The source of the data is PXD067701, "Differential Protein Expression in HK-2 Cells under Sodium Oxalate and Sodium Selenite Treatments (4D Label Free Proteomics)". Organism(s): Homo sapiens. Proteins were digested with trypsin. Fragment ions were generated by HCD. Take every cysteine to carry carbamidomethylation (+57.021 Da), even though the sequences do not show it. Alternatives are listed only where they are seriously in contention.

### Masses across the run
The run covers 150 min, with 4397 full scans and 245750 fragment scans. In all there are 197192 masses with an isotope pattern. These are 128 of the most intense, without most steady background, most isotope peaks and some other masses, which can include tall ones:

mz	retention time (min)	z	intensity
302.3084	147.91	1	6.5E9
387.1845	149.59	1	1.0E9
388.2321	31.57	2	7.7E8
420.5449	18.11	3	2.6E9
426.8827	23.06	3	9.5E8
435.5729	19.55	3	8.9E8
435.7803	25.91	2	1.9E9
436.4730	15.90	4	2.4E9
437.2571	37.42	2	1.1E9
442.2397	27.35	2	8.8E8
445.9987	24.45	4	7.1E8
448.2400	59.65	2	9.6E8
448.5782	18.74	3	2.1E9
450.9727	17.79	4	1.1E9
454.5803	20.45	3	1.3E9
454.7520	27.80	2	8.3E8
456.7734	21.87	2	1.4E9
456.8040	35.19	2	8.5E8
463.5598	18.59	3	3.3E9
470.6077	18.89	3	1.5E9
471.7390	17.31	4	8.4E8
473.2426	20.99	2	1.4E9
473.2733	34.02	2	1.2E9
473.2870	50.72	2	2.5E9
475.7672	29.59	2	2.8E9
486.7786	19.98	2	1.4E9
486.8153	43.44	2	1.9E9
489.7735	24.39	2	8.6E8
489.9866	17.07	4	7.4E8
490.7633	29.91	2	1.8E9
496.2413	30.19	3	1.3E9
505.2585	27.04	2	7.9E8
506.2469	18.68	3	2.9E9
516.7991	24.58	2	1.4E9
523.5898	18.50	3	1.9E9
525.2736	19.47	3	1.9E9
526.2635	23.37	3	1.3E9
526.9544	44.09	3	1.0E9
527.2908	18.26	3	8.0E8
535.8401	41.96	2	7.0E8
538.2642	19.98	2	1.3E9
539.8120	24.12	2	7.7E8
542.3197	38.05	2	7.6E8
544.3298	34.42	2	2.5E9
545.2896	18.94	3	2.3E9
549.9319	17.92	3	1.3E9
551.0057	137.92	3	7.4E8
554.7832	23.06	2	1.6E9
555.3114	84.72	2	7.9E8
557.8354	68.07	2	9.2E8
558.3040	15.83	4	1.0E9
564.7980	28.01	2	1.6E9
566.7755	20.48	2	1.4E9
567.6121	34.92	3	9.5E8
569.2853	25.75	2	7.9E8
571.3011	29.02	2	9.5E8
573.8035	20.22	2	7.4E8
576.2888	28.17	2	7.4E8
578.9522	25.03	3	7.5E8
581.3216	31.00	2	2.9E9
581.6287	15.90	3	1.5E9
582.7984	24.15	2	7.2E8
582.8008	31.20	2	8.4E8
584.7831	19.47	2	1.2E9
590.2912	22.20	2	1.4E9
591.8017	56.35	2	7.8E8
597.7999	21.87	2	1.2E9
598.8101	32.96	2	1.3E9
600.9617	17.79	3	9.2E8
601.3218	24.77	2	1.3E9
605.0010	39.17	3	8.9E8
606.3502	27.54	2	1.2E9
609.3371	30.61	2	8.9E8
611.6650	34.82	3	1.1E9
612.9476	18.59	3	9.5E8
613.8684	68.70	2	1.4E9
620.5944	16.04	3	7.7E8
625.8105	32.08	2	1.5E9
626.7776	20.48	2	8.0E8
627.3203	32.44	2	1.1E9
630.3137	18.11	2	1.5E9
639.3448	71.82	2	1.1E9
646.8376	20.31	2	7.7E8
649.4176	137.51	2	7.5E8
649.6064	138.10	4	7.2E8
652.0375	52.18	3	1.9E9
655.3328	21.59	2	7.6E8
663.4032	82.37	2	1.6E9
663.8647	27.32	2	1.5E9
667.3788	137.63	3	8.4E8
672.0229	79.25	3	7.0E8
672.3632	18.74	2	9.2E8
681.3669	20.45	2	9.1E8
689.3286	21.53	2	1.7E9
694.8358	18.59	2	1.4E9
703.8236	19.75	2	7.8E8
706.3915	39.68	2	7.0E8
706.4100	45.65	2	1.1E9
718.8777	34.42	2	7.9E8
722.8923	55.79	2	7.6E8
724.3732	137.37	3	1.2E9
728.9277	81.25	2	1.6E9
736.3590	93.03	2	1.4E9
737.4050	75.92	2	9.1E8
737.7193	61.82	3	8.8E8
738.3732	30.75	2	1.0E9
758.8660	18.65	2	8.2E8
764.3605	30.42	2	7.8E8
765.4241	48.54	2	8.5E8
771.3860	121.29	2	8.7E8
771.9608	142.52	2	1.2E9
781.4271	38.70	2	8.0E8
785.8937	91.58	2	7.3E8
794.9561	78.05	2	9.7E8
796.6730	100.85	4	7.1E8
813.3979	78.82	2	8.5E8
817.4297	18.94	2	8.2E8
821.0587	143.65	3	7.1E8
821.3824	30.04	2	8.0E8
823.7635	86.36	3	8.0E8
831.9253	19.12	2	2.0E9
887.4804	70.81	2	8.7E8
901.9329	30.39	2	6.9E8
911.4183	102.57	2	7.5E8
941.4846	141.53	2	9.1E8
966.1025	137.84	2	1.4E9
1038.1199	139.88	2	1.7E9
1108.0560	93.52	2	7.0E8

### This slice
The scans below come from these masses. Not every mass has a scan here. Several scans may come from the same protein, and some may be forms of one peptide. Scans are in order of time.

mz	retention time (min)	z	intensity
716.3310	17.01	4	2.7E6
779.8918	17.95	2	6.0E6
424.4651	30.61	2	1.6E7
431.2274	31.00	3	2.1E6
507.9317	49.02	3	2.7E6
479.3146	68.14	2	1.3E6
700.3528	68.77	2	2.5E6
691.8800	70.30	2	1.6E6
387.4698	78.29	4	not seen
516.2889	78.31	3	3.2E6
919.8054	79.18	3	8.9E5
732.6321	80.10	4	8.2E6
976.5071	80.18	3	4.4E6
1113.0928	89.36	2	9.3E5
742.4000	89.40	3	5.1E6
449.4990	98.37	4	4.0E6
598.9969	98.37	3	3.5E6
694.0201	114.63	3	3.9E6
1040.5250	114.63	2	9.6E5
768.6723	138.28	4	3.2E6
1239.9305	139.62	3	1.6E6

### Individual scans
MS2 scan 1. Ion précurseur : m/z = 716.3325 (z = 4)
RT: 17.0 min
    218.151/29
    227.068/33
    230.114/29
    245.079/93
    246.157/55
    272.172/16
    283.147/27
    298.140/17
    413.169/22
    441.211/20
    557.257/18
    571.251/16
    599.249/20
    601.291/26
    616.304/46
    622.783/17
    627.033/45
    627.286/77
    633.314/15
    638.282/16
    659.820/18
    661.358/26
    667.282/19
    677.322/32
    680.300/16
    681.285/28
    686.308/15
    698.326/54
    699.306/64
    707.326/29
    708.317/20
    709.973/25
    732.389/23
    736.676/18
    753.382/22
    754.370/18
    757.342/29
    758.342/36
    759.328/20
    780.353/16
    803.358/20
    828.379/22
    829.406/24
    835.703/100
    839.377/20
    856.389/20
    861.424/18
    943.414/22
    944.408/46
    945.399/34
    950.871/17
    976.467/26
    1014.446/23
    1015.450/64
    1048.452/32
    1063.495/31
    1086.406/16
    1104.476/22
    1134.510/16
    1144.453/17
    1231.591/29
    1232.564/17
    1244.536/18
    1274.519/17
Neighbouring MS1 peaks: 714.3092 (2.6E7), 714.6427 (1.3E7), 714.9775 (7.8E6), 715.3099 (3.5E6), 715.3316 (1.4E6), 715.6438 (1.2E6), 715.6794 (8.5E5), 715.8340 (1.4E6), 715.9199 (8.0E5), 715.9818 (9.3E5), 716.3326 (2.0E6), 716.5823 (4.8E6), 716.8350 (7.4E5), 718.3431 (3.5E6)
Top candidate: EDLPAEN(deam)GETKTEESPASDEAGEKEAK
Assignment confidence: fairly confident, 85%
Other candidates: other [doubtful, 15%]
Source protein: Non-histone chromosomal protein HMG-14 (HMGN1, P05114)
Assigned peaks:
    218.151/29 "y2+"
    227.068/33 "b2-H2O+"
    230.114/29 "n/a"
    245.079/93 "b2+"
    246.157/55 "n/a"
    272.172/16 "n/a"
    283.147/27 "n/a"
    298.140/17 "internal PAE"
    413.169/22 "internal PAEN(deam)"
    441.211/20 "n/a"
    557.257/18 "n/a"
    571.251/16 "n/a"
    599.249/20 "n/a"
    601.291/26 "n/a"
    616.304/46 "y12++"
    622.783/17 "n/a"
    627.033/45 "y24++++"
    627.286/77 "y24++++ isotope"
    633.314/15 "n/a"
    638.282/16 "n/a"
    659.820/18 "y13++"
    661.358/26 "y6+"
    667.282/19 "n/a"
    677.322/32 "n/a"
    680.300/16 "n/a"
    681.285/28 "n/a"
    686.308/15 "n/a"
    698.326/54 "y20+++"
    699.306/64 "b13-H2O++"
    707.326/29 "n/a"
    708.317/20 "b13++"
    709.973/25 "n/a"
    732.389/23 "y7+"
    736.676/18 "y21+++"
    753.382/22 "n/a"
    754.370/18 "n/a"
    757.342/29 "n/a"
    758.342/36 "n/a"
    759.328/20 "n/a"
    780.353/16 "y15-NH3++"
    803.358/20 "y23+++"
    828.379/22 "n/a"
    829.406/24 "n/a"
    835.703/100 "y24+++"
    839.377/20 "y16++"
    856.389/20 "n/a"
    861.424/18 "y8+"
    943.414/22 "n/a"
    944.408/46 "n/a"
    945.399/34 "n/a"
    950.871/17 "n/a"
    976.467/26 "y9+"
    1014.446/23 "n/a"
    1015.450/64 "n/a"
    1048.452/32 "n/a"
    1063.495/31 "y10+"
    1086.406/16 "n/a"
    1104.476/22 "y21++"
    1134.510/16 "y11+"
    1144.453/17 "n/a"
    1231.591/29 "y12+"
    1232.564/17 "n/a"
    1244.536/18 "y24-NH3++"
    1274.519/17 "n/a"

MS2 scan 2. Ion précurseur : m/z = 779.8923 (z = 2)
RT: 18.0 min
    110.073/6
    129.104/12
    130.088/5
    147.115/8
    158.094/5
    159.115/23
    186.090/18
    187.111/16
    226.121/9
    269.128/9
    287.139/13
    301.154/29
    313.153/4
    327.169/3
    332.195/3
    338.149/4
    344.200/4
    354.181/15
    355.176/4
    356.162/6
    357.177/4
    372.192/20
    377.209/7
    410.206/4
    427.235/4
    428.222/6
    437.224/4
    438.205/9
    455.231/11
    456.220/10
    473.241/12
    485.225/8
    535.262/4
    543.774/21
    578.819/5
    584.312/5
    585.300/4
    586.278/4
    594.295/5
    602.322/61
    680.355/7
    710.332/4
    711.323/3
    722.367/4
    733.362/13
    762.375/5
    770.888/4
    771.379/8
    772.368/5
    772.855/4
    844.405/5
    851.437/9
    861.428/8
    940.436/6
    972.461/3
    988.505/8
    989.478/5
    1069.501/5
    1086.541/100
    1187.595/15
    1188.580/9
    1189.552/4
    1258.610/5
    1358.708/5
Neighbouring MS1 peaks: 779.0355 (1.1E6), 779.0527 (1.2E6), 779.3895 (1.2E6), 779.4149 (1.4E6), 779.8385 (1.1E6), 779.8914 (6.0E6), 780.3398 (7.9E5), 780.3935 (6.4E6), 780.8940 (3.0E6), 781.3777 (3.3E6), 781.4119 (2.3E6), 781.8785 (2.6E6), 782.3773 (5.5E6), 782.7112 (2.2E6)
Top candidate: SVNATPQQMPQTEK
Assignment confidence: confident, 99%
Source protein: Presequence protease, mitochondrial (PITRM1, Q5JRX3)
Assigned peaks:
    110.073/6 "n/a"
    129.104/12 "y1-H2O+"
    130.088/5 "y1-NH3+"
    147.115/8 "y1+"
    158.094/5 "internal NA-CO"
    159.115/23 "a2+"
    186.090/18 "internal NA"
    187.111/16 "b2+"
    226.121/9 "internal PQ"
    269.128/9 "internal NAT-H2O"
    287.139/13 "internal NAT"
    301.154/29 "b3+"
    313.153/4 "n/a"
    327.169/3 "internal TPQ"
    332.195/3 "n/a"
    338.149/4 "n/a"
    344.200/4 "n/a"
    354.181/15 "b4-H2O+"
    355.176/4 "n/a"
    356.162/6 "n/a"
    357.177/4 "n/a"
    372.192/20 "b4+"
    377.209/7 "y3+"
    410.206/4 "n/a"
    427.235/4 "n/a"
    428.222/6 "n/a"
    437.224/4 "n/a"
    438.205/9 "n/a"
    455.231/11 "b5-H2O+"
    456.220/10 "b5-NH3+"
    473.241/12 "b5+"
    485.225/8 "internal PQQM"
    535.262/4 "y9-NH3++"
    543.774/21 "y9++"
    578.819/5 "n/a"
    584.312/5 "y5-H2O+"
    585.300/4 "y5-NH3+"
    586.278/4 "n/a"
    594.295/5 "y10++"
    602.322/61 "y5+"
    680.355/7 "b7-H2O+"
    710.332/4 "n/a"
    711.323/3 "n/a"
    722.367/4 "n/a"
    733.362/13 "y6+"
    762.375/5 "n/a"
    770.888/4 "prec-H2O++"
    771.379/8 "prec-NH3++"
    772.368/5 "n/a"
    772.855/4 "n/a"
    844.405/5 "y7-NH3+"
    851.437/9 "n/a"
    861.428/8 "y7+"
    940.436/6 "b9-NH3+"
    972.461/3 "y8-NH3+"
    988.505/8 "n/a"
    989.478/5 "y8+"
    1069.501/5 "y9-NH3+"
    1086.541/100 "y9+"
    1187.595/15 "y10+"
    1188.580/9 "n/a"
    1189.552/4 "n/a"
    1258.610/5 "y11+"
    1358.708/5 "n/a"

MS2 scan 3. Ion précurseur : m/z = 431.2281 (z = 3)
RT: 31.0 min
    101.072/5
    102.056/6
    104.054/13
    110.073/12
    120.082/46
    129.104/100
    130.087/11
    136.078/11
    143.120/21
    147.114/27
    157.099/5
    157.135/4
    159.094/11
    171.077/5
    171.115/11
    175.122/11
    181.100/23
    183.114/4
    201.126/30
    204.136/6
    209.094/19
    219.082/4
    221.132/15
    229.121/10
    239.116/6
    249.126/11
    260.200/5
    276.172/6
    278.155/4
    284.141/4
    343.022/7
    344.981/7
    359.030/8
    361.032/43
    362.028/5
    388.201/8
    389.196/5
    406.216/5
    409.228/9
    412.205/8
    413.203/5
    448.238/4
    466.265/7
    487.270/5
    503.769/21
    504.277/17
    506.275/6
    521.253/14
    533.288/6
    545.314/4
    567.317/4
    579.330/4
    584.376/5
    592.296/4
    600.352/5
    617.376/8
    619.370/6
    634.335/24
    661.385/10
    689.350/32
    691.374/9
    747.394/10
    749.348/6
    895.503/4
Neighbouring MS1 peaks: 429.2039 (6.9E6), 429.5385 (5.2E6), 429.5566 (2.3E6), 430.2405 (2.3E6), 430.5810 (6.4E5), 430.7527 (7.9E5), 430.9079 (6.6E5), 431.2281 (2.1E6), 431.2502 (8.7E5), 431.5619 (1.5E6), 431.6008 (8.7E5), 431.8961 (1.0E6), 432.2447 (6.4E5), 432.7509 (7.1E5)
Top candidate: EPTFKPWQMK
Assignment confidence: confident, 99%
Source protein: Presequence protease, mitochondrial (PITRM1, Q5JRX3)
Assigned peaks:
    101.072/5 "imm. Q"
    102.056/6 "a1+"
    104.054/13 "imm. M"
    110.073/12 "n/a"
    120.082/46 "imm. F"
    129.104/100 "y1-H2O+"
    130.087/11 "y1-NH3+"
    136.078/11 "n/a"
    143.120/21 "n/a"
    147.114/27 "y1+"
    157.099/5 "n/a"
    157.135/4 "n/a"
    159.094/11 "imm. W"
    171.077/5 "n/a"
    171.115/11 "n/a"
    175.122/11 "n/a"
    181.100/23 "n/a"
    183.114/4 "n/a"
    201.126/30 "n/a"
    204.136/6 "n/a"
    209.094/19 "b2-H2O+"
    219.082/4 "n/a"
    221.132/15 "n/a"
    229.121/10 "n/a"
    239.116/6 "n/a"
    249.126/11 "n/a"
    260.200/5 "n/a"
    276.172/6 "n/a"
    278.155/4 "y2+"
    284.141/4 "n/a"
    343.022/7 "n/a"
    344.981/7 "n/a"
    359.030/8 "n/a"
    361.032/43 "n/a"
    362.028/5 "n/a"
    388.201/8 "n/a"
    389.196/5 "n/a"
    406.216/5 "y3+"
    409.228/9 "y6++"
    412.205/8 "internal PWQ"
    413.203/5 "n/a"
    448.238/4 "n/a"
    466.265/7 "n/a"
    487.270/5 "n/a"
    503.769/21 "n/a"
    504.277/17 "n/a"
    506.275/6 "n/a"
    521.253/14 "n/a"
    533.288/6 "y8++"
    545.314/4 "n/a"
    567.317/4 "n/a"
    579.330/4 "n/a"
    584.376/5 "n/a"
    592.296/4 "y4+"
    600.352/5 "n/a"
    617.376/8 "n/a"
    619.370/6 "n/a"
    634.335/24 "n/a"
    661.385/10 "n/a"
    689.350/32 "y5+"
    691.374/9 "n/a"
    747.394/10 "n/a"
    749.348/6 "n/a"
    895.503/4 "n/a"

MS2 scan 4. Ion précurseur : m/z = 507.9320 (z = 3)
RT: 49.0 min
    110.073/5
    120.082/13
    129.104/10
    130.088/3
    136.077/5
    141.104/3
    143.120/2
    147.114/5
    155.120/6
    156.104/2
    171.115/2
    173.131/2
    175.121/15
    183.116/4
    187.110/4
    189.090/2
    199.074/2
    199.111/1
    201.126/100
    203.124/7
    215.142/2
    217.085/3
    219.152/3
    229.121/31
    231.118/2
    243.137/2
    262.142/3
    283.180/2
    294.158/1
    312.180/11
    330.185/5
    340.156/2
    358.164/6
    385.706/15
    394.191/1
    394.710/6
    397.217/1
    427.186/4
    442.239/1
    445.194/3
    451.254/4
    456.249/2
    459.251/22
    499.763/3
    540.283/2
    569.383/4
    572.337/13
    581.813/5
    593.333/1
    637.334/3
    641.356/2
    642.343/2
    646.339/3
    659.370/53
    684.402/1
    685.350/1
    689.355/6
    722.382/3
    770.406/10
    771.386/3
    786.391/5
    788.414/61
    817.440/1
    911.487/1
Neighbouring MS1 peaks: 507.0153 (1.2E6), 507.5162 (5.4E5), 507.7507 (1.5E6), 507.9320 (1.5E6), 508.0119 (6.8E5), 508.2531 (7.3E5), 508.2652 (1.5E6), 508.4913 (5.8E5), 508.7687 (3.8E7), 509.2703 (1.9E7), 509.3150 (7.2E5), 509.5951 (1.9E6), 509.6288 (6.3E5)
Top candidate: VMEPTFKPWQMK
Assignment confidence: leaning, 70%
Other candidates: other [doubtful, 30%]
Source protein: Presequence protease, mitochondrial (PITRM1, Q5JRX3), if the peptide is right
Assigned peaks:
    110.073/5 "n/a"
    120.082/13 "imm. F"
    129.104/10 "y1-H2O+"
    130.088/3 "y1-NH3+"
    136.077/5 "n/a"
    141.104/3 "n/a"
    143.120/2 "n/a"
    147.114/5 "y1+"
    155.120/6 "n/a"
    156.104/2 "n/a"
    171.115/2 "n/a"
    173.131/2 "n/a"
    175.121/15 "n/a"
    183.116/4 "n/a"
    187.110/4 "n/a"
    189.090/2 "n/a"
    199.074/2 "n/a"
    199.111/1 "n/a"
    201.126/100 "n/a"
    203.124/7 "a2+"
    215.142/2 "n/a"
    217.085/3 "n/a"
    219.152/3 "n/a"
    229.121/31 "n/a"
    231.118/2 "b2+"
    243.137/2 "n/a"
    262.142/3 "n/a"
    283.180/2 "n/a"
    294.158/1 "n/a"
    312.180/11 "n/a"
    330.185/5 "n/a"
    340.156/2 "n/a"
    358.164/6 "n/a"
    385.706/15 "n/a"
    394.191/1 "n/a"
    394.710/6 "n/a"
    397.217/1 "n/a"
    427.186/4 "n/a"
    442.239/1 "n/a"
    445.194/3 "n/a"
    451.254/4 "n/a"
    456.249/2 "n/a"
    459.251/22 "n/a"
    499.763/3 "n/a"
    540.283/2 "n/a"
    569.383/4 "n/a"
    572.337/13 "n/a"
    581.813/5 "y9++"
    593.333/1 "n/a"
    637.334/3 "y10-H2O++"
    641.356/2 "n/a"
    642.343/2 "n/a"
    646.339/3 "y10++"
    659.370/53 "n/a"
    684.402/1 "n/a"
    685.350/1 "n/a"
    689.355/6 "y5+"
    722.382/3 "n/a"
    770.406/10 "n/a"
    771.386/3 "n/a"
    786.391/5 "n/a"
    788.414/61 "n/a"
    817.440/1 "y6+"
    911.487/1 "n/a"

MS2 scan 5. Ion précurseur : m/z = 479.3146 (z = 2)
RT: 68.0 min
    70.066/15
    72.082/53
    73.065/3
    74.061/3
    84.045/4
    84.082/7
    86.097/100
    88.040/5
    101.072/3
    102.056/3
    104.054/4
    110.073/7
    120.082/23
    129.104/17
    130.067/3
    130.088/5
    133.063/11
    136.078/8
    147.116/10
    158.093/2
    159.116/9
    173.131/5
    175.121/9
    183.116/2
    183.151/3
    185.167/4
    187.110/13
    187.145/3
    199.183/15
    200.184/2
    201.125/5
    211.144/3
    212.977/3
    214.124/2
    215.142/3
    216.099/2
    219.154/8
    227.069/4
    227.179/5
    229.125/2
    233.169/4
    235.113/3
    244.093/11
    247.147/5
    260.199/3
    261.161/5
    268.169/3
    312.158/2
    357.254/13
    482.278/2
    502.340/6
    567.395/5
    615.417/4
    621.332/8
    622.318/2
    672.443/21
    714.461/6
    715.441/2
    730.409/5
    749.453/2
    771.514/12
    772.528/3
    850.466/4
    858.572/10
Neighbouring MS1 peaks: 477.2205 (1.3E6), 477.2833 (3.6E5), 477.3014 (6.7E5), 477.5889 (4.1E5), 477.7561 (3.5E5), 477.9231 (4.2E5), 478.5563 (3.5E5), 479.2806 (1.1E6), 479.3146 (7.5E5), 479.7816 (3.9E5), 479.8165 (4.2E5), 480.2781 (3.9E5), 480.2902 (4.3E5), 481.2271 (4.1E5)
Top candidate: VSVGLTLLR
Assignment confidence: confident, 99%
Source protein: Nuclear pore membrane glycoprotein 210 (NUP210, Q8TEM1)
Assigned peaks:
    70.066/15 "n/a"
    72.082/53 "imm. V"
    73.065/3 "n/a"
    74.061/3 "imm. T"
    84.045/4 "n/a"
    84.082/7 "n/a"
    86.097/100 "imm. L/I"
    88.040/5 "n/a"
    101.072/3 "n/a"
    102.056/3 "n/a"
    104.054/4 "n/a"
    110.073/7 "n/a"
    120.082/23 "n/a"
    129.104/17 "n/a"
    130.067/3 "n/a"
    130.088/5 "n/a"
    133.063/11 "n/a"
    136.078/8 "n/a"
    147.116/10 "n/a"
    158.093/2 "y1-NH3+"
    159.116/9 "a2+"
    173.131/5 "n/a"
    175.121/9 "y1+"
    183.116/2 "n/a"
    183.151/3 "n/a"
    185.167/4 "n/a"
    187.110/13 "b2+"
    187.145/3 "internal LT-CO"
    199.183/15 "internal LL-CO"
    200.184/2 "internal LL-CO isotope"
    201.125/5 "n/a"
    211.144/3 "n/a"
    212.977/3 "n/a"
    214.124/2 "n/a"
    215.142/3 "internal LT"
    216.099/2 "n/a"
    219.154/8 "n/a"
    227.069/4 "n/a"
    227.179/5 "internal LL"
    229.125/2 "n/a"
    233.169/4 "n/a"
    235.113/3 "n/a"
    244.093/11 "n/a"
    247.147/5 "n/a"
    260.199/3 "n/a"
    261.161/5 "n/a"
    268.169/3 "b3-H2O+"
    312.158/2 "n/a"
    357.254/13 "n/a"
    482.278/2 "n/a"
    502.340/6 "y4+"
    567.395/5 "n/a"
    615.417/4 "y5+"
    621.332/8 "n/a"
    622.318/2 "n/a"
    672.443/21 "y6+"
    714.461/6 "n/a"
    715.441/2 "n/a"
    730.409/5 "n/a"
    749.453/2 "n/a"
    771.514/12 "y7+"
    772.528/3 "n/a"
    850.466/4 "n/a"
    858.572/10 "n/a"

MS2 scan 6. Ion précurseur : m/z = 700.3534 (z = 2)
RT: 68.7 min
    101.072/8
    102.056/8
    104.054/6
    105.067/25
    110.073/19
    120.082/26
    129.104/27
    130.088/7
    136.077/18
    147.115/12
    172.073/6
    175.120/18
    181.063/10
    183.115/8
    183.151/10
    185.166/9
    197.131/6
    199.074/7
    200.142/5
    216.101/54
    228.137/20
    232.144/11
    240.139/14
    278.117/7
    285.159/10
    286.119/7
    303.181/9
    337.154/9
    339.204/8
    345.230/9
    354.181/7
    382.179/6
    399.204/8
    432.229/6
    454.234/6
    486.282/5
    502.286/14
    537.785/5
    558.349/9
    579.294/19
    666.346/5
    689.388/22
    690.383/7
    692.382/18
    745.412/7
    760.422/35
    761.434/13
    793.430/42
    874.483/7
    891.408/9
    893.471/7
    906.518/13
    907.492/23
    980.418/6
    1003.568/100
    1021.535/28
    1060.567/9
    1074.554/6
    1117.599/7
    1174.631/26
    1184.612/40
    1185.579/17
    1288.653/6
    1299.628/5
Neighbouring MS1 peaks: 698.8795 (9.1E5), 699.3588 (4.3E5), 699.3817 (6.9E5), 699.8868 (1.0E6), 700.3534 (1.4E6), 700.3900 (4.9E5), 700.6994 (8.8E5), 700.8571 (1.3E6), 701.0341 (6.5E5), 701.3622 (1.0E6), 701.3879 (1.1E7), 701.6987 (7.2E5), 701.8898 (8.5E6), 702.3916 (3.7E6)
Top candidate: SQYNFAMNVLGR
Assignment confidence: confident, 99%
Source protein: Nuclear pore membrane glycoprotein 210 (NUP210, Q8TEM1)
Assigned peaks:
    101.072/8 "imm. Q"
    102.056/8 "n/a"
    104.054/6 "imm. M"
    105.067/25 "n/a"
    110.073/19 "n/a"
    120.082/26 "imm. F"
    129.104/27 "n/a"
    130.088/7 "n/a"
    136.077/18 "imm. Y"
    147.115/12 "n/a"
    172.073/6 "n/a"
    175.120/18 "y1+"
    181.063/10 "n/a"
    183.115/8 "n/a"
    183.151/10 "n/a"
    185.166/9 "n/a"
    197.131/6 "n/a"
    199.074/7 "b2-NH3+"
    200.142/5 "n/a"
    216.101/54 "b2+"
    228.137/20 "n/a"
    232.144/11 "y2+"
    240.139/14 "n/a"
    278.117/7 "n/a"
    285.159/10 "n/a"
    286.119/7 "n/a"
    303.181/9 "n/a"
    337.154/9 "n/a"
    339.204/8 "n/a"
    345.230/9 "y3+"
    354.181/7 "n/a"
    382.179/6 "n/a"
    399.204/8 "n/a"
    432.229/6 "n/a"
    454.234/6 "n/a"
    486.282/5 "n/a"
    502.286/14 "n/a"
    537.785/5 "n/a"
    558.349/9 "y5+"
    579.294/19 "n/a"
    666.346/5 "n/a"
    689.388/22 "y6+"
    690.383/7 "n/a"
    692.382/18 "n/a"
    745.412/7 "n/a"
    760.422/35 "y7+"
    761.434/13 "n/a"
    793.430/42 "n/a"
    874.483/7 "n/a"
    891.408/9 "n/a"
    893.471/7 "n/a"
    906.518/13 "n/a"
    907.492/23 "y8+"
    980.418/6 "n/a"
    1003.568/100 "n/a"
    1021.535/28 "y9+"
    1060.567/9 "n/a"
    1074.554/6 "n/a"
    1117.599/7 "n/a"
    1174.631/26 "n/a"
    1184.612/40 "y10+"
    1185.579/17 "n/a"
    1288.653/6 "n/a"
    1299.628/5 "n/a"

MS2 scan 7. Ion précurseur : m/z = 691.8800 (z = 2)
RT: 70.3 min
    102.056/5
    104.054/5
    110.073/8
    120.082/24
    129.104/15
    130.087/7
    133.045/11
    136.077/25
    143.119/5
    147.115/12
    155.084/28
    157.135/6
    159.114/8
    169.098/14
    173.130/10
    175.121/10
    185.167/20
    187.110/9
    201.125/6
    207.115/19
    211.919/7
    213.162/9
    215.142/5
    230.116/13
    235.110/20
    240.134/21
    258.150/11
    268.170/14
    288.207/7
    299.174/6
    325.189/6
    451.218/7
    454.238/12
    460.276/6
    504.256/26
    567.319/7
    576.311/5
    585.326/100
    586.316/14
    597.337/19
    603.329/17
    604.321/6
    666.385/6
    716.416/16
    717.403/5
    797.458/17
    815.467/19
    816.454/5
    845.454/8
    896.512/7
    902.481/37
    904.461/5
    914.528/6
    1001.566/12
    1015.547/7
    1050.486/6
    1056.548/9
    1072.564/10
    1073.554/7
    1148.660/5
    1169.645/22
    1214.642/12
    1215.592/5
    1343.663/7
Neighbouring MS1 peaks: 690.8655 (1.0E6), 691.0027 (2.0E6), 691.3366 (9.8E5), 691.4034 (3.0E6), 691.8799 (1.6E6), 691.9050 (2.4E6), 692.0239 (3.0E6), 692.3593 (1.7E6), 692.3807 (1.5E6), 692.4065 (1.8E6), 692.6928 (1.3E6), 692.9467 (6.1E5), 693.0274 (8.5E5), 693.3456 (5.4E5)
Top candidate: AYFSVGLQGIAEK
Assignment confidence: confident, 99%
Source protein: Presequence protease, mitochondrial (PITRM1, Q5JRX3)
Assigned peaks:
    102.056/5 "imm. E"
    104.054/5 "n/a"
    110.073/8 "n/a"
    120.082/24 "imm. F"
    129.104/15 "y1-H2O+"
    130.087/7 "y1-NH3+"
    133.045/11 "n/a"
    136.077/25 "imm. Y"
    143.119/5 "n/a"
    147.115/12 "y1+"
    155.084/28 "n/a"
    157.135/6 "n/a"
    159.114/8 "n/a"
    169.098/14 "n/a"
    173.130/10 "n/a"
    175.121/10 "n/a"
    185.167/20 "n/a"
    187.110/9 "n/a"
    201.125/6 "n/a"
    207.115/19 "a2+"
    211.919/7 "n/a"
    213.162/9 "n/a"
    215.142/5 "n/a"
    230.116/13 "n/a"
    235.110/20 "b2+"
    240.134/21 "n/a"
    258.150/11 "n/a"
    268.170/14 "n/a"
    288.207/7 "n/a"
    299.174/6 "internal GLQ"
    325.189/6 "n/a"
    451.218/7 "n/a"
    454.238/12 "n/a"
    460.276/6 "y4+"
    504.256/26 "n/a"
    567.319/7 "n/a"
    576.311/5 "n/a"
    585.326/100 "n/a"
    586.316/14 "n/a"
    597.337/19 "n/a"
    603.329/17 "n/a"
    604.321/6 "n/a"
    666.385/6 "n/a"
    716.416/16 "n/a"
    717.403/5 "n/a"
    797.458/17 "y8-H2O+"
    815.467/19 "y8+"
    816.454/5 "n/a"
    845.454/8 "n/a"
    896.512/7 "y9-H2O+"
    902.481/37 "n/a"
    904.461/5 "n/a"
    914.528/6 "y9+"
    1001.566/12 "y10+"
    1015.547/7 "n/a"
    1050.486/6 "n/a"
    1056.548/9 "n/a"
    1072.564/10 "n/a"
    1073.554/7 "n/a"
    1148.660/5 "n/a"
    1169.645/22 "n/a"
    1214.642/12 "n/a"
    1215.592/5 "n/a"
    1343.663/7 "n/a"

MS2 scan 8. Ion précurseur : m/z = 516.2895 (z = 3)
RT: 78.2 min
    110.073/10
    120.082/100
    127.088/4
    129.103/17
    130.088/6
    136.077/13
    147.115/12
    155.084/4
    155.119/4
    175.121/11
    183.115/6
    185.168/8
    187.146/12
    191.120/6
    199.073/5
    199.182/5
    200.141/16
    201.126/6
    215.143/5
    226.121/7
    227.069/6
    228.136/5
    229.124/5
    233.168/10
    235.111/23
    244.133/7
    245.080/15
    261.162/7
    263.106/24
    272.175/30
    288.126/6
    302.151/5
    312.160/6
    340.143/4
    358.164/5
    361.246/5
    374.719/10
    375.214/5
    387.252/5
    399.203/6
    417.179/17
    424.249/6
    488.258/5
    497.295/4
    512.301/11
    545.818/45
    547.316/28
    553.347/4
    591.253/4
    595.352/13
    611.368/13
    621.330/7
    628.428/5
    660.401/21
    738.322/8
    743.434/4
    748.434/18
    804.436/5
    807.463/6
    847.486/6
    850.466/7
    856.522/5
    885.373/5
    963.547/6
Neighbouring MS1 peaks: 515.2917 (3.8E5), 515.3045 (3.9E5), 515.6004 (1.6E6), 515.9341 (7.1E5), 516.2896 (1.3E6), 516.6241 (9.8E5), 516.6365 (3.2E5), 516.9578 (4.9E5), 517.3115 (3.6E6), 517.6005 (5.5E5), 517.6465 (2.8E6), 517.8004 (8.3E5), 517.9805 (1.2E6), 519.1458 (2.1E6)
Top candidate: EDLVGSVVHVLSHR
Assignment confidence: confident, 99%
Source protein: MTOR-associated protein MEAK7 (MEAK7, Q6P9B6)
Assigned peaks:
    110.073/10 "imm. H"
    120.082/100 "n/a"
    127.088/4 "n/a"
    129.103/17 "n/a"
    130.088/6 "n/a"
    136.077/13 "n/a"
    147.115/12 "n/a"
    155.084/4 "n/a"
    155.119/4 "n/a"
    175.121/11 "y1+"
    183.115/6 "n/a"
    185.168/8 "n/a"
    187.146/12 "n/a"
    191.120/6 "n/a"
    199.073/5 "n/a"
    199.182/5 "n/a"
    200.141/16 "n/a"
    201.126/6 "n/a"
    215.143/5 "n/a"
    226.121/7 "internal VGS-H2O"
    227.069/6 "b2-H2O+"
    228.136/5 "n/a"
    229.124/5 "n/a"
    233.168/10 "n/a"
    235.111/23 "n/a"
    244.133/7 "internal VGS"
    245.080/15 "b2+"
    261.162/7 "n/a"
    263.106/24 "n/a"
    272.175/30 "n/a"
    288.126/6 "n/a"
    302.151/5 "n/a"
    312.160/6 "n/a"
    340.143/4 "n/a"
    358.164/5 "b3+"
    361.246/5 "n/a"
    374.719/10 "y6++"
    375.214/5 "n/a"
    387.252/5 "n/a"
    399.203/6 "n/a"
    417.179/17 "n/a"
    424.249/6 "y7++"
    488.258/5 "n/a"
    497.295/4 "n/a"
    512.301/11 "y4+"
    545.818/45 "y10++"
    547.316/28 "n/a"
    553.347/4 "n/a"
    591.253/4 "n/a"
    595.352/13 "y11++"
    611.368/13 "y5+"
    621.330/7 "n/a"
    628.428/5 "n/a"
    660.401/21 "n/a"
    738.322/8 "n/a"
    743.434/4 "n/a"
    748.434/18 "y6+"
    804.436/5 "n/a"
    807.463/6 "n/a"
    847.486/6 "y7+"
    850.466/7 "n/a"
    856.522/5 "n/a"
    885.373/5 "n/a"
    963.547/6 "n/a"

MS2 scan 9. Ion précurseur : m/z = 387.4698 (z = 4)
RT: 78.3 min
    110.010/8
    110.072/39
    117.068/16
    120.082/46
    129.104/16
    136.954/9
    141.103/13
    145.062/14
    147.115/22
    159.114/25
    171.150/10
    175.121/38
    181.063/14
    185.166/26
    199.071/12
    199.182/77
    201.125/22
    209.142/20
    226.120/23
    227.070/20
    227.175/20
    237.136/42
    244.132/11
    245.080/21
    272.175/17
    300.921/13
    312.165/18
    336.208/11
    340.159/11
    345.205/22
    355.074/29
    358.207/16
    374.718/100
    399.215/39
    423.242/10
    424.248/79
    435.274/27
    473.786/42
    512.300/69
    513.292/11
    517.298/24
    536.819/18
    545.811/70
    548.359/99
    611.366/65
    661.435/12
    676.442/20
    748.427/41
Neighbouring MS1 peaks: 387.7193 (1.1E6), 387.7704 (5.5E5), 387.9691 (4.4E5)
Same neutral mass as scan 8, at another charge and at about the same time. Recurring here: scan 8's b2+, y1+, y4+, y5+, y6+, y6++, y7++ and y10++.
Top candidate: EDLVGSVVHVLSHR
Assignment confidence: confident, 99%
Source protein: MTOR-associated protein MEAK7 (MEAK7, Q6P9B6)
Assigned peaks:
    110.010/8 "n/a"
    110.072/39 "imm. H"
    117.068/16 "internal GS-CO"
    120.082/46 "n/a"
    129.104/16 "n/a"
    136.954/9 "n/a"
    141.103/13 "n/a"
    145.062/14 "internal GS"
    147.115/22 "n/a"
    159.114/25 "n/a"
    171.150/10 "n/a"
    175.121/38 "y1+"
    181.063/14 "n/a"
    185.166/26 "n/a"
    199.071/12 "n/a"
    199.182/77 "n/a"
    201.125/22 "internal LS"
    209.142/20 "internal VH-CO"
    226.120/23 "internal VGS-H2O"
    227.070/20 "b2-H2O+"
    227.175/20 "n/a"
    237.136/42 "internal VH"
    244.132/11 "internal VGS"
    245.080/21 "b2+"
    272.175/17 "n/a"
    300.921/13 "n/a"
    312.165/18 "n/a"
    336.208/11 "internal VVH"
    340.159/11 "b3-H2O+"
    345.205/22 "y9+++"
    355.074/29 "n/a"
    358.207/16 "n/a"
    374.718/100 "y6++"
    399.215/39 "y3+"
    423.242/10 "internal SVVH"
    424.248/79 "y7++"
    435.274/27 "internal VVHV"
    473.786/42 "y8++"
    512.300/69 "y4+"
    513.292/11 "n/a"
    517.298/24 "y9++"
    536.819/18 "n/a"
    545.811/70 "y10++"
    548.359/99 "n/a"
    611.366/65 "y5+"
    661.435/12 "n/a"
    676.442/20 "n/a"
    748.427/41 "y6+"

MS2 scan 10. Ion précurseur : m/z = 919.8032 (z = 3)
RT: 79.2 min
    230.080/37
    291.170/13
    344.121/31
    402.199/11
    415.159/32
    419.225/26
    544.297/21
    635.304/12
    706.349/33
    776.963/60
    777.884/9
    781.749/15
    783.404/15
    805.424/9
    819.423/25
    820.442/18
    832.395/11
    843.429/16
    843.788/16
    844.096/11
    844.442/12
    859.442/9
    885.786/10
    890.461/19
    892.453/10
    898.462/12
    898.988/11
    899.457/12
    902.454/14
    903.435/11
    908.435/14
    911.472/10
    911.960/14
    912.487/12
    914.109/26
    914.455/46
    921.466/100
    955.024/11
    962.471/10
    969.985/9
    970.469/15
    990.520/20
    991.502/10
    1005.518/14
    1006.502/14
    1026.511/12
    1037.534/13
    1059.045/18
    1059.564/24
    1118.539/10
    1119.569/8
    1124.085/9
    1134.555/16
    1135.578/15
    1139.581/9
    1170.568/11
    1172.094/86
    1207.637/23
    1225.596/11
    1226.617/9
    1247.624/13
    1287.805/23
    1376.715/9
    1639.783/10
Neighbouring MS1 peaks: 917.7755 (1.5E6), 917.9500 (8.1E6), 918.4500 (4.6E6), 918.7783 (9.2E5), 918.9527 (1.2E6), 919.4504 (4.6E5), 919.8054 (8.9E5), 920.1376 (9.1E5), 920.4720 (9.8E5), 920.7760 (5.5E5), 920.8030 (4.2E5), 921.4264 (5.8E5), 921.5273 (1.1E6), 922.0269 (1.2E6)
Top candidate: NDNAPEHALRPGFLSTFALATDQGSK
Assignment confidence: confident, 99%
Source protein: Ragulator complex protein LAMTOR3 (LAMTOR3, Q9UHA4)
Assigned peaks:
    230.080/37 "b2+"
    291.170/13 "y3+"
    344.121/31 "b3+"
    402.199/11 "y4-NH3+"
    415.159/32 "b4+"
    419.225/26 "y4+"
    544.297/21 "n/a"
    635.304/12 "y6+"
    706.349/33 "y7+"
    776.963/60 "n/a"
    777.884/9 "n/a"
    781.749/15 "n/a"
    783.404/15 "n/a"
    805.424/9 "y23+++"
    819.423/25 "y8+"
    820.442/18 "n/a"
    832.395/11 "n/a"
    843.429/16 "n/a"
    843.788/16 "n/a"
    844.096/11 "n/a"
    844.442/12 "n/a"
    859.442/9 "n/a"
    885.786/10 "n/a"
    890.461/19 "y9+"
    892.453/10 "n/a"
    898.462/12 "y17++"
    898.988/11 "n/a"
    899.457/12 "n/a"
    902.454/14 "n/a"
    903.435/11 "n/a"
    908.435/14 "n/a"
    911.472/10 "n/a"
    911.960/14 "n/a"
    912.487/12 "n/a"
    914.109/26 "prec-NH3+++"
    914.455/46 "n/a"
    921.466/100 "n/a"
    955.024/11 "y18++"
    962.471/10 "n/a"
    969.985/9 "b18++"
    970.469/15 "n/a"
    990.520/20 "y19++"
    991.502/10 "n/a"
    1005.518/14 "n/a"
    1006.502/14 "n/a"
    1026.511/12 "b19++"
    1037.534/13 "y10+"
    1059.045/18 "y20++"
    1059.564/24 "n/a"
    1118.539/10 "b10+"
    1119.569/8 "n/a"
    1124.085/9 "n/a"
    1134.555/16 "n/a"
    1135.578/15 "n/a"
    1139.581/9 "n/a"
    1170.568/11 "n/a"
    1172.094/86 "y22++"
    1207.637/23 "y23++"
    1225.596/11 "y12+"
    1226.617/9 "n/a"
    1247.624/13 "n/a"
    1287.805/23 "n/a"
    1376.715/9 "n/a"
    1639.783/10 "n/a"

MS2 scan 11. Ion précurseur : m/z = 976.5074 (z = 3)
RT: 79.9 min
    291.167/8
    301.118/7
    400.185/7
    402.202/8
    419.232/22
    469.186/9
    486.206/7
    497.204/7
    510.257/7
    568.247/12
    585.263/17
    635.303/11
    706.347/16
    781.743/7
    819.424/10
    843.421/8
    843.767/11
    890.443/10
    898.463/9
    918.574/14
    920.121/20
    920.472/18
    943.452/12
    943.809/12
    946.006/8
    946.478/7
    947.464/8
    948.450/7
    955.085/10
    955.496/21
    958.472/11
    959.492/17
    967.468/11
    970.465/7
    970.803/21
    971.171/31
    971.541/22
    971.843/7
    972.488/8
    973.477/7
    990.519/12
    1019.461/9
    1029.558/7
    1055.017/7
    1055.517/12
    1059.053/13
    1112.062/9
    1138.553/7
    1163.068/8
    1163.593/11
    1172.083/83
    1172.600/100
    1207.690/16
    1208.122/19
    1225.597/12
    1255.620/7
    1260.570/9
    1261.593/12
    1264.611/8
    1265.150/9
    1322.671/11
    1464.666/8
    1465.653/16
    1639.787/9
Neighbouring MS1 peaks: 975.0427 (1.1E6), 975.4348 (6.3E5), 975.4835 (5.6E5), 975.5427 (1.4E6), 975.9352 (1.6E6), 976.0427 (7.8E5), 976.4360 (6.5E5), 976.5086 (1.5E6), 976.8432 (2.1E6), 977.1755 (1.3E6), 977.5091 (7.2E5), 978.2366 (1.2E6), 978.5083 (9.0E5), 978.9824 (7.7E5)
Compared with scan 10, this peptide measures about 170.11 Da heavier. The peaks in common include scan 10's y6+, y7+, y8+, y9+, y12+, y17++, y19++ and y20++. Moved by the same mass: scan 10's b2+ to 400.185 (b4+ here), b4+ to 585.263 (b6+ here).
Top candidate: VANDNAPEHALRPGFLSTFALATDQGSK
Assignment confidence: confident, 99%
Source protein: Ragulator complex protein LAMTOR3 (LAMTOR3, Q9UHA4)
Assigned peaks:
    291.167/8 "y3+"
    301.118/7 "n/a"
    400.185/7 "b4+"
    402.202/8 "y4-NH3+"
    419.232/22 "y4+"
    469.186/9 "n/a"
    486.206/7 "n/a"
    497.204/7 "b5-NH3+"
    510.257/7 "y10-H2O++"
    568.247/12 "b6-NH3+"
    585.263/17 "b6+"
    635.303/11 "y6+"
    706.347/16 "y7+"
    781.743/7 "n/a"
    819.424/10 "y8+"
    843.421/8 "b16-NH3++"
    843.767/11 "n/a"
    890.443/10 "y9+"
    898.463/9 "y17++"
    918.574/14 "n/a"
    920.121/20 "n/a"
    920.472/18 "n/a"
    943.452/12 "n/a"
    943.809/12 "n/a"
    946.006/8 "y18-H2O++"
    946.478/7 "n/a"
    947.464/8 "n/a"
    948.450/7 "n/a"
    955.085/10 "n/a"
    955.496/21 "n/a"
    958.472/11 "n/a"
    959.492/17 "n/a"
    967.468/11 "n/a"
    970.465/7 "n/a"
    970.803/21 "prec-NH3+++"
    971.171/31 "n/a"
    971.541/22 "n/a"
    971.843/7 "n/a"
    972.488/8 "n/a"
    973.477/7 "n/a"
    990.519/12 "y19++"
    1019.461/9 "b10+"
    1029.558/7 "n/a"
    1055.017/7 "b20++"
    1055.517/12 "b20++ isotope"
    1059.053/13 "y20++"
    1112.062/9 "n/a"
    1138.553/7 "y11+"
    1163.068/8 "n/a"
    1163.593/11 "y22-NH3++"
    1172.083/83 "n/a"
    1172.600/100 "n/a"
    1207.690/16 "n/a"
    1208.122/19 "n/a"
    1225.597/12 "y12+"
    1255.620/7 "y24-H2O++"
    1260.570/9 "n/a"
    1261.593/12 "n/a"
    1264.611/8 "n/a"
    1265.150/9 "n/a"
    1322.671/11 "n/a"
    1464.666/8 "n/a"
    1465.653/16 "n/a"
    1639.787/9 "n/a"

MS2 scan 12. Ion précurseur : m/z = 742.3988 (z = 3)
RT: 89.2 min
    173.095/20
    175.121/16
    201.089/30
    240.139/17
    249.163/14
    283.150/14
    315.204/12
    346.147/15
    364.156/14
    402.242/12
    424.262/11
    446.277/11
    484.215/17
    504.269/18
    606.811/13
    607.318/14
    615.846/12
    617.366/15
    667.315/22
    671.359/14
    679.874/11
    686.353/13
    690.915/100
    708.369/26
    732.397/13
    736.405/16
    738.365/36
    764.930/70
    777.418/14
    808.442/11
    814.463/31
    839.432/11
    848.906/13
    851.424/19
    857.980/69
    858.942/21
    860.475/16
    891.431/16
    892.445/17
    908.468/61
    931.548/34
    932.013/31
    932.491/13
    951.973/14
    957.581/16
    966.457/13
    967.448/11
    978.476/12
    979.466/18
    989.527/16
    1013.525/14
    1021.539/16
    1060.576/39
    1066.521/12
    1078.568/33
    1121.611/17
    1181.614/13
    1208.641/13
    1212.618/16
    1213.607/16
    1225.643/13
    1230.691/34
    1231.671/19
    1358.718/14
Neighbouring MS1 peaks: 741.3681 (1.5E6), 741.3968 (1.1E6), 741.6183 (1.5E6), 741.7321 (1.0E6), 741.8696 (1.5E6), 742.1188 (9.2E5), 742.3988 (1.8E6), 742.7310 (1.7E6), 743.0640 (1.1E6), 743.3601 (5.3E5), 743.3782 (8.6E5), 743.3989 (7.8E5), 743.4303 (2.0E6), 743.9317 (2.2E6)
Top candidate: EAYFSVGLQGIAEKDIETVR
Assignment confidence: confident, 99%
Source protein: Presequence protease, mitochondrial (PITRM1, Q5JRX3)
Assigned peaks:
    173.095/20 "a2+"
    175.121/16 "y1+"
    201.089/30 "b2+"
    240.139/17 "n/a"
    249.163/14 "n/a"
    283.150/14 "n/a"
    315.204/12 "n/a"
    346.147/15 "b3-H2O+"
    364.156/14 "b3+"
    402.242/12 "n/a"
    424.262/11 "n/a"
    446.277/11 "n/a"
    484.215/17 "n/a"
    504.269/18 "n/a"
    606.811/13 "n/a"
    607.318/14 "n/a"
    615.846/12 "y11++"
    617.366/15 "y5+"
    667.315/22 "n/a"
    671.359/14 "y12-NH3++"
    679.874/11 "y12++"
    686.353/13 "n/a"
    690.915/100 "n/a"
    708.369/26 "n/a"
    732.397/13 "y6+"
    736.405/16 "y13++"
    738.365/36 "n/a"
    764.930/70 "y14++"
    777.418/14 "n/a"
    808.442/11 "n/a"
    814.463/31 "y15++"
    839.432/11 "n/a"
    848.906/13 "n/a"
    851.424/19 "n/a"
    857.980/69 "y16++"
    858.942/21 "n/a"
    860.475/16 "n/a"
    891.431/16 "n/a"
    892.445/17 "n/a"
    908.468/61 "n/a"
    931.548/34 "n/a"
    932.013/31 "n/a"
    932.491/13 "n/a"
    951.973/14 "n/a"
    957.581/16 "n/a"
    966.457/13 "n/a"
    967.448/11 "n/a"
    978.476/12 "b9-NH3+"
    979.466/18 "n/a"
    989.527/16 "y8+"
    1013.525/14 "n/a"
    1021.539/16 "n/a"
    1060.576/39 "y9+"
    1066.521/12 "n/a"
    1078.568/33 "n/a"
    1121.611/17 "n/a"
    1181.614/13 "n/a"
    1208.641/13 "n/a"
    1212.618/16 "n/a"
    1213.607/16 "n/a"
    1225.643/13 "n/a"
    1230.691/34 "y11+"
    1231.671/19 "n/a"
    1358.718/14 "n/a"
Probably co-isolated: DKENTGVLHAFPPCEFSQQFLDSPAK (4+, m/z 741.37): 315.204 y3+, 402.242 y4+, 777.418 y7+, 1212.618 b11+

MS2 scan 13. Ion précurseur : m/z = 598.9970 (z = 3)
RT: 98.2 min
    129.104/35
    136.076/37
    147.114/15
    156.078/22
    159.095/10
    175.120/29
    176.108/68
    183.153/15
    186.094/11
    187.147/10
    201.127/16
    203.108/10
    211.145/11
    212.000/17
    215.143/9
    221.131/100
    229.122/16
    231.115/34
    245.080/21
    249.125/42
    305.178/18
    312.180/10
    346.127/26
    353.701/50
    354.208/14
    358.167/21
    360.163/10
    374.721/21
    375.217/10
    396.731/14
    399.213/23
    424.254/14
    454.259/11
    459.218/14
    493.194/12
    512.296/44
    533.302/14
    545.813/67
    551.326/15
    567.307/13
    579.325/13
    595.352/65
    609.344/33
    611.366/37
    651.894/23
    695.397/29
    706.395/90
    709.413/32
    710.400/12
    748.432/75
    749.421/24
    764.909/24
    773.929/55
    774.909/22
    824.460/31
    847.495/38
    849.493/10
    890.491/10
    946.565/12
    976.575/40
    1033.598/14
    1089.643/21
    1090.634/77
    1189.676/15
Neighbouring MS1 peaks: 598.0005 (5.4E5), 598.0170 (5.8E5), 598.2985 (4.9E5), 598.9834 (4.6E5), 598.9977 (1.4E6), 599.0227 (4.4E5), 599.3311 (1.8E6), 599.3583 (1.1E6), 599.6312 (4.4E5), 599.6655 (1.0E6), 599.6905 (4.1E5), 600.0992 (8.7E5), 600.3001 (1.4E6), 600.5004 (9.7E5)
Relative to scan 9, the neutral mass is about 248.12 Da heavier. The peaks in common include that scan's y1+, y3+, y4+, y5+, y6+, y6++, y7++ and y10++. Shifted by that mass: scan 9's b2+ to 493.194 (b4+ here).
Top candidate: FTEDLVGSVVHVLSHR
Assignment confidence: confident, 99%
Source protein: MTOR-associated protein MEAK7 (MEAK7, Q6P9B6)
Assigned peaks:
    129.104/35 "n/a"
    136.076/37 "n/a"
    147.114/15 "n/a"
    156.078/22 "n/a"
    159.095/10 "n/a"
    175.120/29 "y1+"
    176.108/68 "n/a"
    183.153/15 "n/a"
    186.094/11 "n/a"
    187.147/10 "n/a"
    201.127/16 "internal LS"
    203.108/10 "n/a"
    211.145/11 "n/a"
    212.000/17 "n/a"
    215.143/9 "n/a"
    221.131/100 "a2+"
    229.122/16 "internal DL"
    231.115/34 "b2-H2O+"
    245.080/21 "internal ED"
    249.125/42 "b2+"
    305.178/18 "n/a"
    312.180/10 "y2+"
    346.127/26 "internal TED"
    353.701/50 "n/a"
    354.208/14 "n/a"
    358.167/21 "internal EDL"
    360.163/10 "b3-H2O+"
    374.721/21 "y6++"
    375.217/10 "n/a"
    396.731/14 "n/a"
    399.213/23 "y3+"
    424.254/14 "y7++"
    454.259/11 "n/a"
    459.218/14 "n/a"
    493.194/12 "b4+"
    512.296/44 "y4+"
    533.302/14 "n/a"
    545.813/67 "y10++"
    551.326/15 "n/a"
    567.307/13 "n/a"
    579.325/13 "n/a"
    595.352/65 "y11++"
    609.344/33 "n/a"
    611.366/37 "y5+"
    651.894/23 "y12++"
    695.397/29 "n/a"
    706.395/90 "n/a"
    709.413/32 "y13++"
    710.400/12 "n/a"
    748.432/75 "y6+"
    749.421/24 "n/a"
    764.909/24 "y14-H2O++"
    773.929/55 "y14++"
    774.909/22 "n/a"
    824.460/31 "y15++"
    847.495/38 "y7+"
    849.493/10 "n/a"
    890.491/10 "n/a"
    946.565/12 "y8+"
    976.575/40 "n/a"
    1033.598/14 "y9+"
    1089.643/21 "n/a"
    1090.634/77 "y10+"
    1189.676/15 "y11+"

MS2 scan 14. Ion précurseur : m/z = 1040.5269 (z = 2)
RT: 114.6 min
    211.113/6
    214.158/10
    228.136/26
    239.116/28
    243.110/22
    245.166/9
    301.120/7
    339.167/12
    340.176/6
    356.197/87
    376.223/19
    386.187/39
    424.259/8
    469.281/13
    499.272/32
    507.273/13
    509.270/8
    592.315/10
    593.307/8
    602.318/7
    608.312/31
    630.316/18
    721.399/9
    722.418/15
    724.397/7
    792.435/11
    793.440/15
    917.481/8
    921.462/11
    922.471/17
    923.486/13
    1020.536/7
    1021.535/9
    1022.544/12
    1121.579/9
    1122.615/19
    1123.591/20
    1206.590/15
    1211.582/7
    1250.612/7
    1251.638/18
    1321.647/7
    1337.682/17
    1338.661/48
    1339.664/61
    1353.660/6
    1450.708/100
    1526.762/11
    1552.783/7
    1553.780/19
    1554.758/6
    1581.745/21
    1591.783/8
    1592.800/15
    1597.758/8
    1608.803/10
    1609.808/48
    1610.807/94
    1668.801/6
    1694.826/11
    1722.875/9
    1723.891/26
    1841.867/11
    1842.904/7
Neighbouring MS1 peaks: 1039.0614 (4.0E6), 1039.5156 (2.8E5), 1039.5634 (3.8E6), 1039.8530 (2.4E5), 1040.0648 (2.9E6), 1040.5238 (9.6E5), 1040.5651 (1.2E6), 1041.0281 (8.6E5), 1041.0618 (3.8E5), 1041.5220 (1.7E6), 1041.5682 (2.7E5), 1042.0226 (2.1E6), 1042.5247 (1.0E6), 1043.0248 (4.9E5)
Top candidate: THFLMPFPVNYVGECIR
Assignment confidence: fairly confident, 90%
Source protein: Presequence protease, mitochondrial (PITRM1, Q5JRX3)
Assigned peaks:
    211.113/6 "n/a"
    214.158/10 "n/a"
    228.136/26 "n/a"
    239.116/28 "b2+"
    243.110/22 "n/a"
    245.166/9 "n/a"
    301.120/7 "n/a"
    339.167/12 "n/a"
    340.176/6 "n/a"
    356.197/87 "n/a"
    376.223/19 "n/a"
    386.187/39 "b3+"
    424.259/8 "n/a"
    469.281/13 "n/a"
    499.272/32 "b4+"
    507.273/13 "n/a"
    509.270/8 "n/a"
    592.315/10 "n/a"
    593.307/8 "n/a"
    602.318/7 "n/a"
    608.312/31 "n/a"
    630.316/18 "b5+"
    721.399/9 "n/a"
    722.418/15 "n/a"
    724.397/7 "n/a"
    792.435/11 "n/a"
    793.440/15 "n/a"
    917.481/8 "n/a"
    921.462/11 "y15++"
    922.471/17 "n/a"
    923.486/13 "n/a"
    1020.536/7 "n/a"
    1021.535/9 "n/a"
    1022.544/12 "n/a"
    1121.579/9 "n/a"
    1122.615/19 "n/a"
    1123.591/20 "n/a"
    1206.590/15 "y10+"
    1211.582/7 "n/a"
    1250.612/7 "n/a"
    1251.638/18 "n/a"
    1321.647/7 "n/a"
    1337.682/17 "n/a"
    1338.661/48 "n/a"
    1339.664/61 "n/a"
    1353.660/6 "y11+"
    1450.708/100 "y12+"
    1526.762/11 "n/a"
    1552.783/7 "n/a"
    1553.780/19 "n/a"
    1554.758/6 "n/a"
    1581.745/21 "y13+"
    1591.783/8 "n/a"
    1592.800/15 "n/a"
    1597.758/8 "n/a"
    1608.803/10 "n/a"
    1609.808/48 "n/a"
    1610.807/94 "n/a"
    1668.801/6 "n/a"
    1694.826/11 "y14+"
    1722.875/9 "n/a"
    1723.891/26 "n/a"
    1841.867/11 "n/a"
    1842.904/7 "n/a"

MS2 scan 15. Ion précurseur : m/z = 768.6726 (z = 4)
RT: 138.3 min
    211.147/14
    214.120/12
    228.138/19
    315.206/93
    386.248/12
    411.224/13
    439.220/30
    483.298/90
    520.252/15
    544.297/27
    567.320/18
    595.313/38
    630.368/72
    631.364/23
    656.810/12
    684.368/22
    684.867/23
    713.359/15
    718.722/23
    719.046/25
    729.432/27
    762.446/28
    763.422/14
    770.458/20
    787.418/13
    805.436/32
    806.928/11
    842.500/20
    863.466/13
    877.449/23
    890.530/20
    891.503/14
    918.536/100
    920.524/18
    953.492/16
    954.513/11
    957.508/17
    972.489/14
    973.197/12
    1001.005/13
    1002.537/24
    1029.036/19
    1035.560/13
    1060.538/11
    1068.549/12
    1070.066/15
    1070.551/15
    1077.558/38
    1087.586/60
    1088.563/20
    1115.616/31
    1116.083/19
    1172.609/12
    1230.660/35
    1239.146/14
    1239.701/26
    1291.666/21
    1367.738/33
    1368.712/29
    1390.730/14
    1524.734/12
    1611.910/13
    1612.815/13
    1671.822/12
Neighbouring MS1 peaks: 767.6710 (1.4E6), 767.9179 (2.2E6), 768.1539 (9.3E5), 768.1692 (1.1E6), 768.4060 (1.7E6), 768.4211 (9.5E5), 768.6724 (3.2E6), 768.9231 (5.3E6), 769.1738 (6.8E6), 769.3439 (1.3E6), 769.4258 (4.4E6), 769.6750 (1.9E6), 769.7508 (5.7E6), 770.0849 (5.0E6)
Top candidate: GVAMVHPLLPGSSTIMIHDLCLVFPAPAK
Assignment confidence: confident, 99%
Source protein: Nuclear pore membrane glycoprotein 210 (NUP210, Q8TEM1)
Assigned peaks:
    211.147/14 "internal PL"
    214.120/12 "n/a"
    228.138/19 "b3+"
    315.206/93 "y3+"
    386.248/12 "y4+"
    411.224/13 "n/a"
    439.220/30 "n/a"
    483.298/90 "y5+"
    520.252/15 "n/a"
    544.297/27 "n/a"
    567.320/18 "n/a"
    595.313/38 "b6+"
    630.368/72 "y6+"
    631.364/23 "n/a"
    656.810/12 "n/a"
    684.368/22 "y12++"
    684.867/23 "y12++ isotope"
    713.359/15 "n/a"
    718.722/23 "y20+++"
    719.046/25 "n/a"
    729.432/27 "y7+"
    762.446/28 "n/a"
    763.422/14 "n/a"
    770.458/20 "n/a"
    787.418/13 "b8-H2O+"
    805.436/32 "b8+"
    806.928/11 "n/a"
    842.500/20 "y8+"
    863.466/13 "n/a"
    877.449/23 "n/a"
    890.530/20 "a9+"
    891.503/14 "n/a"
    918.536/100 "b9+"
    920.524/18 "n/a"
    953.492/16 "n/a"
    954.513/11 "n/a"
    957.508/17 "n/a"
    972.489/14 "n/a"
    973.197/12 "n/a"
    1001.005/13 "n/a"
    1002.537/24 "y9+"
    1029.036/19 "y19++"
    1035.560/13 "b20++"
    1060.538/11 "n/a"
    1068.549/12 "y20-H2O++"
    1070.066/15 "n/a"
    1070.551/15 "n/a"
    1077.558/38 "y20++"
    1087.586/60 "n/a"
    1088.563/20 "n/a"
    1115.616/31 "y10+"
    1116.083/19 "n/a"
    1172.609/12 "n/a"
    1230.660/35 "y11+"
    1239.146/14 "y23++"
    1239.701/26 "n/a"
    1291.666/21 "n/a"
    1367.738/33 "y12+"
    1368.712/29 "n/a"
    1390.730/14 "n/a"
    1524.734/12 "n/a"
    1611.910/13 "n/a"
    1612.815/13 "n/a"
    1671.822/12 "n/a"

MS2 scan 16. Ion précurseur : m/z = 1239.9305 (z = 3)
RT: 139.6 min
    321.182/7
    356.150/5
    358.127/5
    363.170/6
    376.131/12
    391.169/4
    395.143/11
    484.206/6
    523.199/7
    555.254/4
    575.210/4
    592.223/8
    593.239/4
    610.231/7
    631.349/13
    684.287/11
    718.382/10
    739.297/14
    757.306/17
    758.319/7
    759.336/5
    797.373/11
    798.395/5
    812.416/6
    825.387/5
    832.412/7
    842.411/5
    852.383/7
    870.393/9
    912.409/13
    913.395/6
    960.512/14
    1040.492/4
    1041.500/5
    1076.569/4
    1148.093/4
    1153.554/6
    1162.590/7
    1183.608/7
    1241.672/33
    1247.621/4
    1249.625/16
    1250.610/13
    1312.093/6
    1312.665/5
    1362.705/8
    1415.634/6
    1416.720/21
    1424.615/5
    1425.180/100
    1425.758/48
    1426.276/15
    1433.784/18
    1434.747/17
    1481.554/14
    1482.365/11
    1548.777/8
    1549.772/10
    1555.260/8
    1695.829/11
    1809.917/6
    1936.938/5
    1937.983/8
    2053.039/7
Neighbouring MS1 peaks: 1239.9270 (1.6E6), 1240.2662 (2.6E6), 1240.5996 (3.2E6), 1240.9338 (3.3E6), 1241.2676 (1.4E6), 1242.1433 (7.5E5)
Top candidate: SFCSQFLPEEQAEIDQLFDALSSDKNSPNVSSK
Assignment confidence: confident, 99%
Source protein: MTOR-associated protein MEAK7 (MEAK7, Q6P9B6)
Assigned peaks:
    321.182/7 "y3+"
    356.150/5 "internal PEE"
    358.127/5 "n/a"
    363.170/6 "internal SQF"
    376.131/12 "internal CSQ"
    391.169/4 "n/a"
    395.143/11 "b3+"
    484.206/6 "internal PEEQ"
    523.199/7 "n/a"
    555.254/4 "n/a"
    575.210/4 "n/a"
    592.223/8 "b5-H2O+"
    593.239/4 "n/a"
    610.231/7 "b5+"
    631.349/13 "y6+"
    684.287/11 "internal PEEQAE"
    718.382/10 "y7+"
    739.297/14 "b6-H2O+"
    757.306/17 "b6+"
    758.319/7 "n/a"
    759.336/5 "n/a"
    797.373/11 "n/a"
    798.395/5 "n/a"
    812.416/6 "n/a"
    825.387/5 "n/a"
    832.412/7 "y8+"
    842.411/5 "n/a"
    852.383/7 "b7-H2O+"
    870.393/9 "b7+"
    912.409/13 "n/a"
    913.395/6 "n/a"
    960.512/14 "y9+"
    1040.492/4 "n/a"
    1041.500/5 "n/a"
    1076.569/4 "n/a"
    1148.093/4 "n/a"
    1153.554/6 "n/a"
    1162.590/7 "y11+"
    1183.608/7 "n/a"
    1241.672/33 "n/a"
    1247.621/4 "n/a"
    1249.625/16 "y12+"
    1250.610/13 "n/a"
    1312.093/6 "n/a"
    1312.665/5 "n/a"
    1362.705/8 "y13+"
    1415.634/6 "n/a"
    1416.720/21 "y14-NH3+"
    1424.615/5 "b12+"
    1425.180/100 "n/a"
    1425.758/48 "n/a"
    1426.276/15 "n/a"
    1433.784/18 "n/a"
    1434.747/17 "n/a"
    1481.554/14 "n/a"
    1482.365/11 "n/a"
    1548.777/8 "y15+"
    1549.772/10 "y15+ isotope"
    1555.260/8 "n/a"
    1695.829/11 "y16+"
    1809.917/6 "n/a"
    1936.938/5 "y18+"
    1937.983/8 "n/a"
    2053.039/7 "n/a"

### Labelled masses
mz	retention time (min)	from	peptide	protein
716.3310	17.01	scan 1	EDLPAEN(deam)GETKTEESPASDEAGEKEAK	HMGN1
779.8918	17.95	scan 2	SVNATPQQMPQTEK	PITRM1
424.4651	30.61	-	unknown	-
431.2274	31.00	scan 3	EPTFKPWQMK	PITRM1
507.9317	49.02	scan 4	VMEPTFKPWQMK (uncertain)	PITRM1, if the peptide is right
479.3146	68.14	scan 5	VSVGLTLLR	NUP210
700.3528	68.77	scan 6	SQYNFAMNVLGR	NUP210
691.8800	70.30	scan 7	AYFSVGLQGIAEK	PITRM1
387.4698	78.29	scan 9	EDLVGSVVHVLSHR	MEAK7
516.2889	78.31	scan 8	EDLVGSVVHVLSHR	MEAK7
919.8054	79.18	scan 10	NDNAPEHALRPGFLSTFALATDQGSK	LAMTOR3
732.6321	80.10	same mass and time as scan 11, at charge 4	VANDNAPEHALRPGFLSTFALATDQGSK	LAMTOR3
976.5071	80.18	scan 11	VANDNAPEHALRPGFLSTFALATDQGSK	LAMTOR3
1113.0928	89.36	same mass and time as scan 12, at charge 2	EAYFSVGLQGIAEKDIETVR	PITRM1
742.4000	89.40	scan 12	EAYFSVGLQGIAEKDIETVR	PITRM1
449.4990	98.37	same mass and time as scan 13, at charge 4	FTEDLVGSVVHVLSHR	MEAK7
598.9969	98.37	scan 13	FTEDLVGSVVHVLSHR	MEAK7
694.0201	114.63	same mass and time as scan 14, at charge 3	THFLMPFPVNYVGECIR	PITRM1
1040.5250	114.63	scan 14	THFLMPFPVNYVGECIR	PITRM1
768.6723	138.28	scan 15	GVAMVHPLLPGSSTIMIHDLCLVFPAPAK	NUP210
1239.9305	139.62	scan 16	SFCSQFLPEEQAEIDQLFDALSSDKNSPNVSSK	MEAK7

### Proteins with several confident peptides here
- Scans 2, 3, 7, 12 and 14: 5 peptides of Presequence protease, mitochondrial (PITRM1, Q5JRX3). These scans cover residues 386-405, 781-794 and 845-871 of its 1037 residues. Scan 4 may belong here too.
- Scans 5, 6 and 15: 3 peptides of Nuclear pore membrane glycoprotein 210 (NUP210, Q8TEM1). These scans cover residues 942-970, 1235-1246 and 1449-1457 of its 1887 residues.
- Scans 8, 9, 13 and 16: 3 peptides of MTOR-associated protein MEAK7 (MEAK7, Q6P9B6). These scans cover residues 11-43 and 129-144 of its 456 residues.
- Scans 10 and 11: 2 peptides of Ragulator complex protein LAMTOR3 (LAMTOR3, Q9UHA4). These scans cover residues 35-62 of its 124 residues.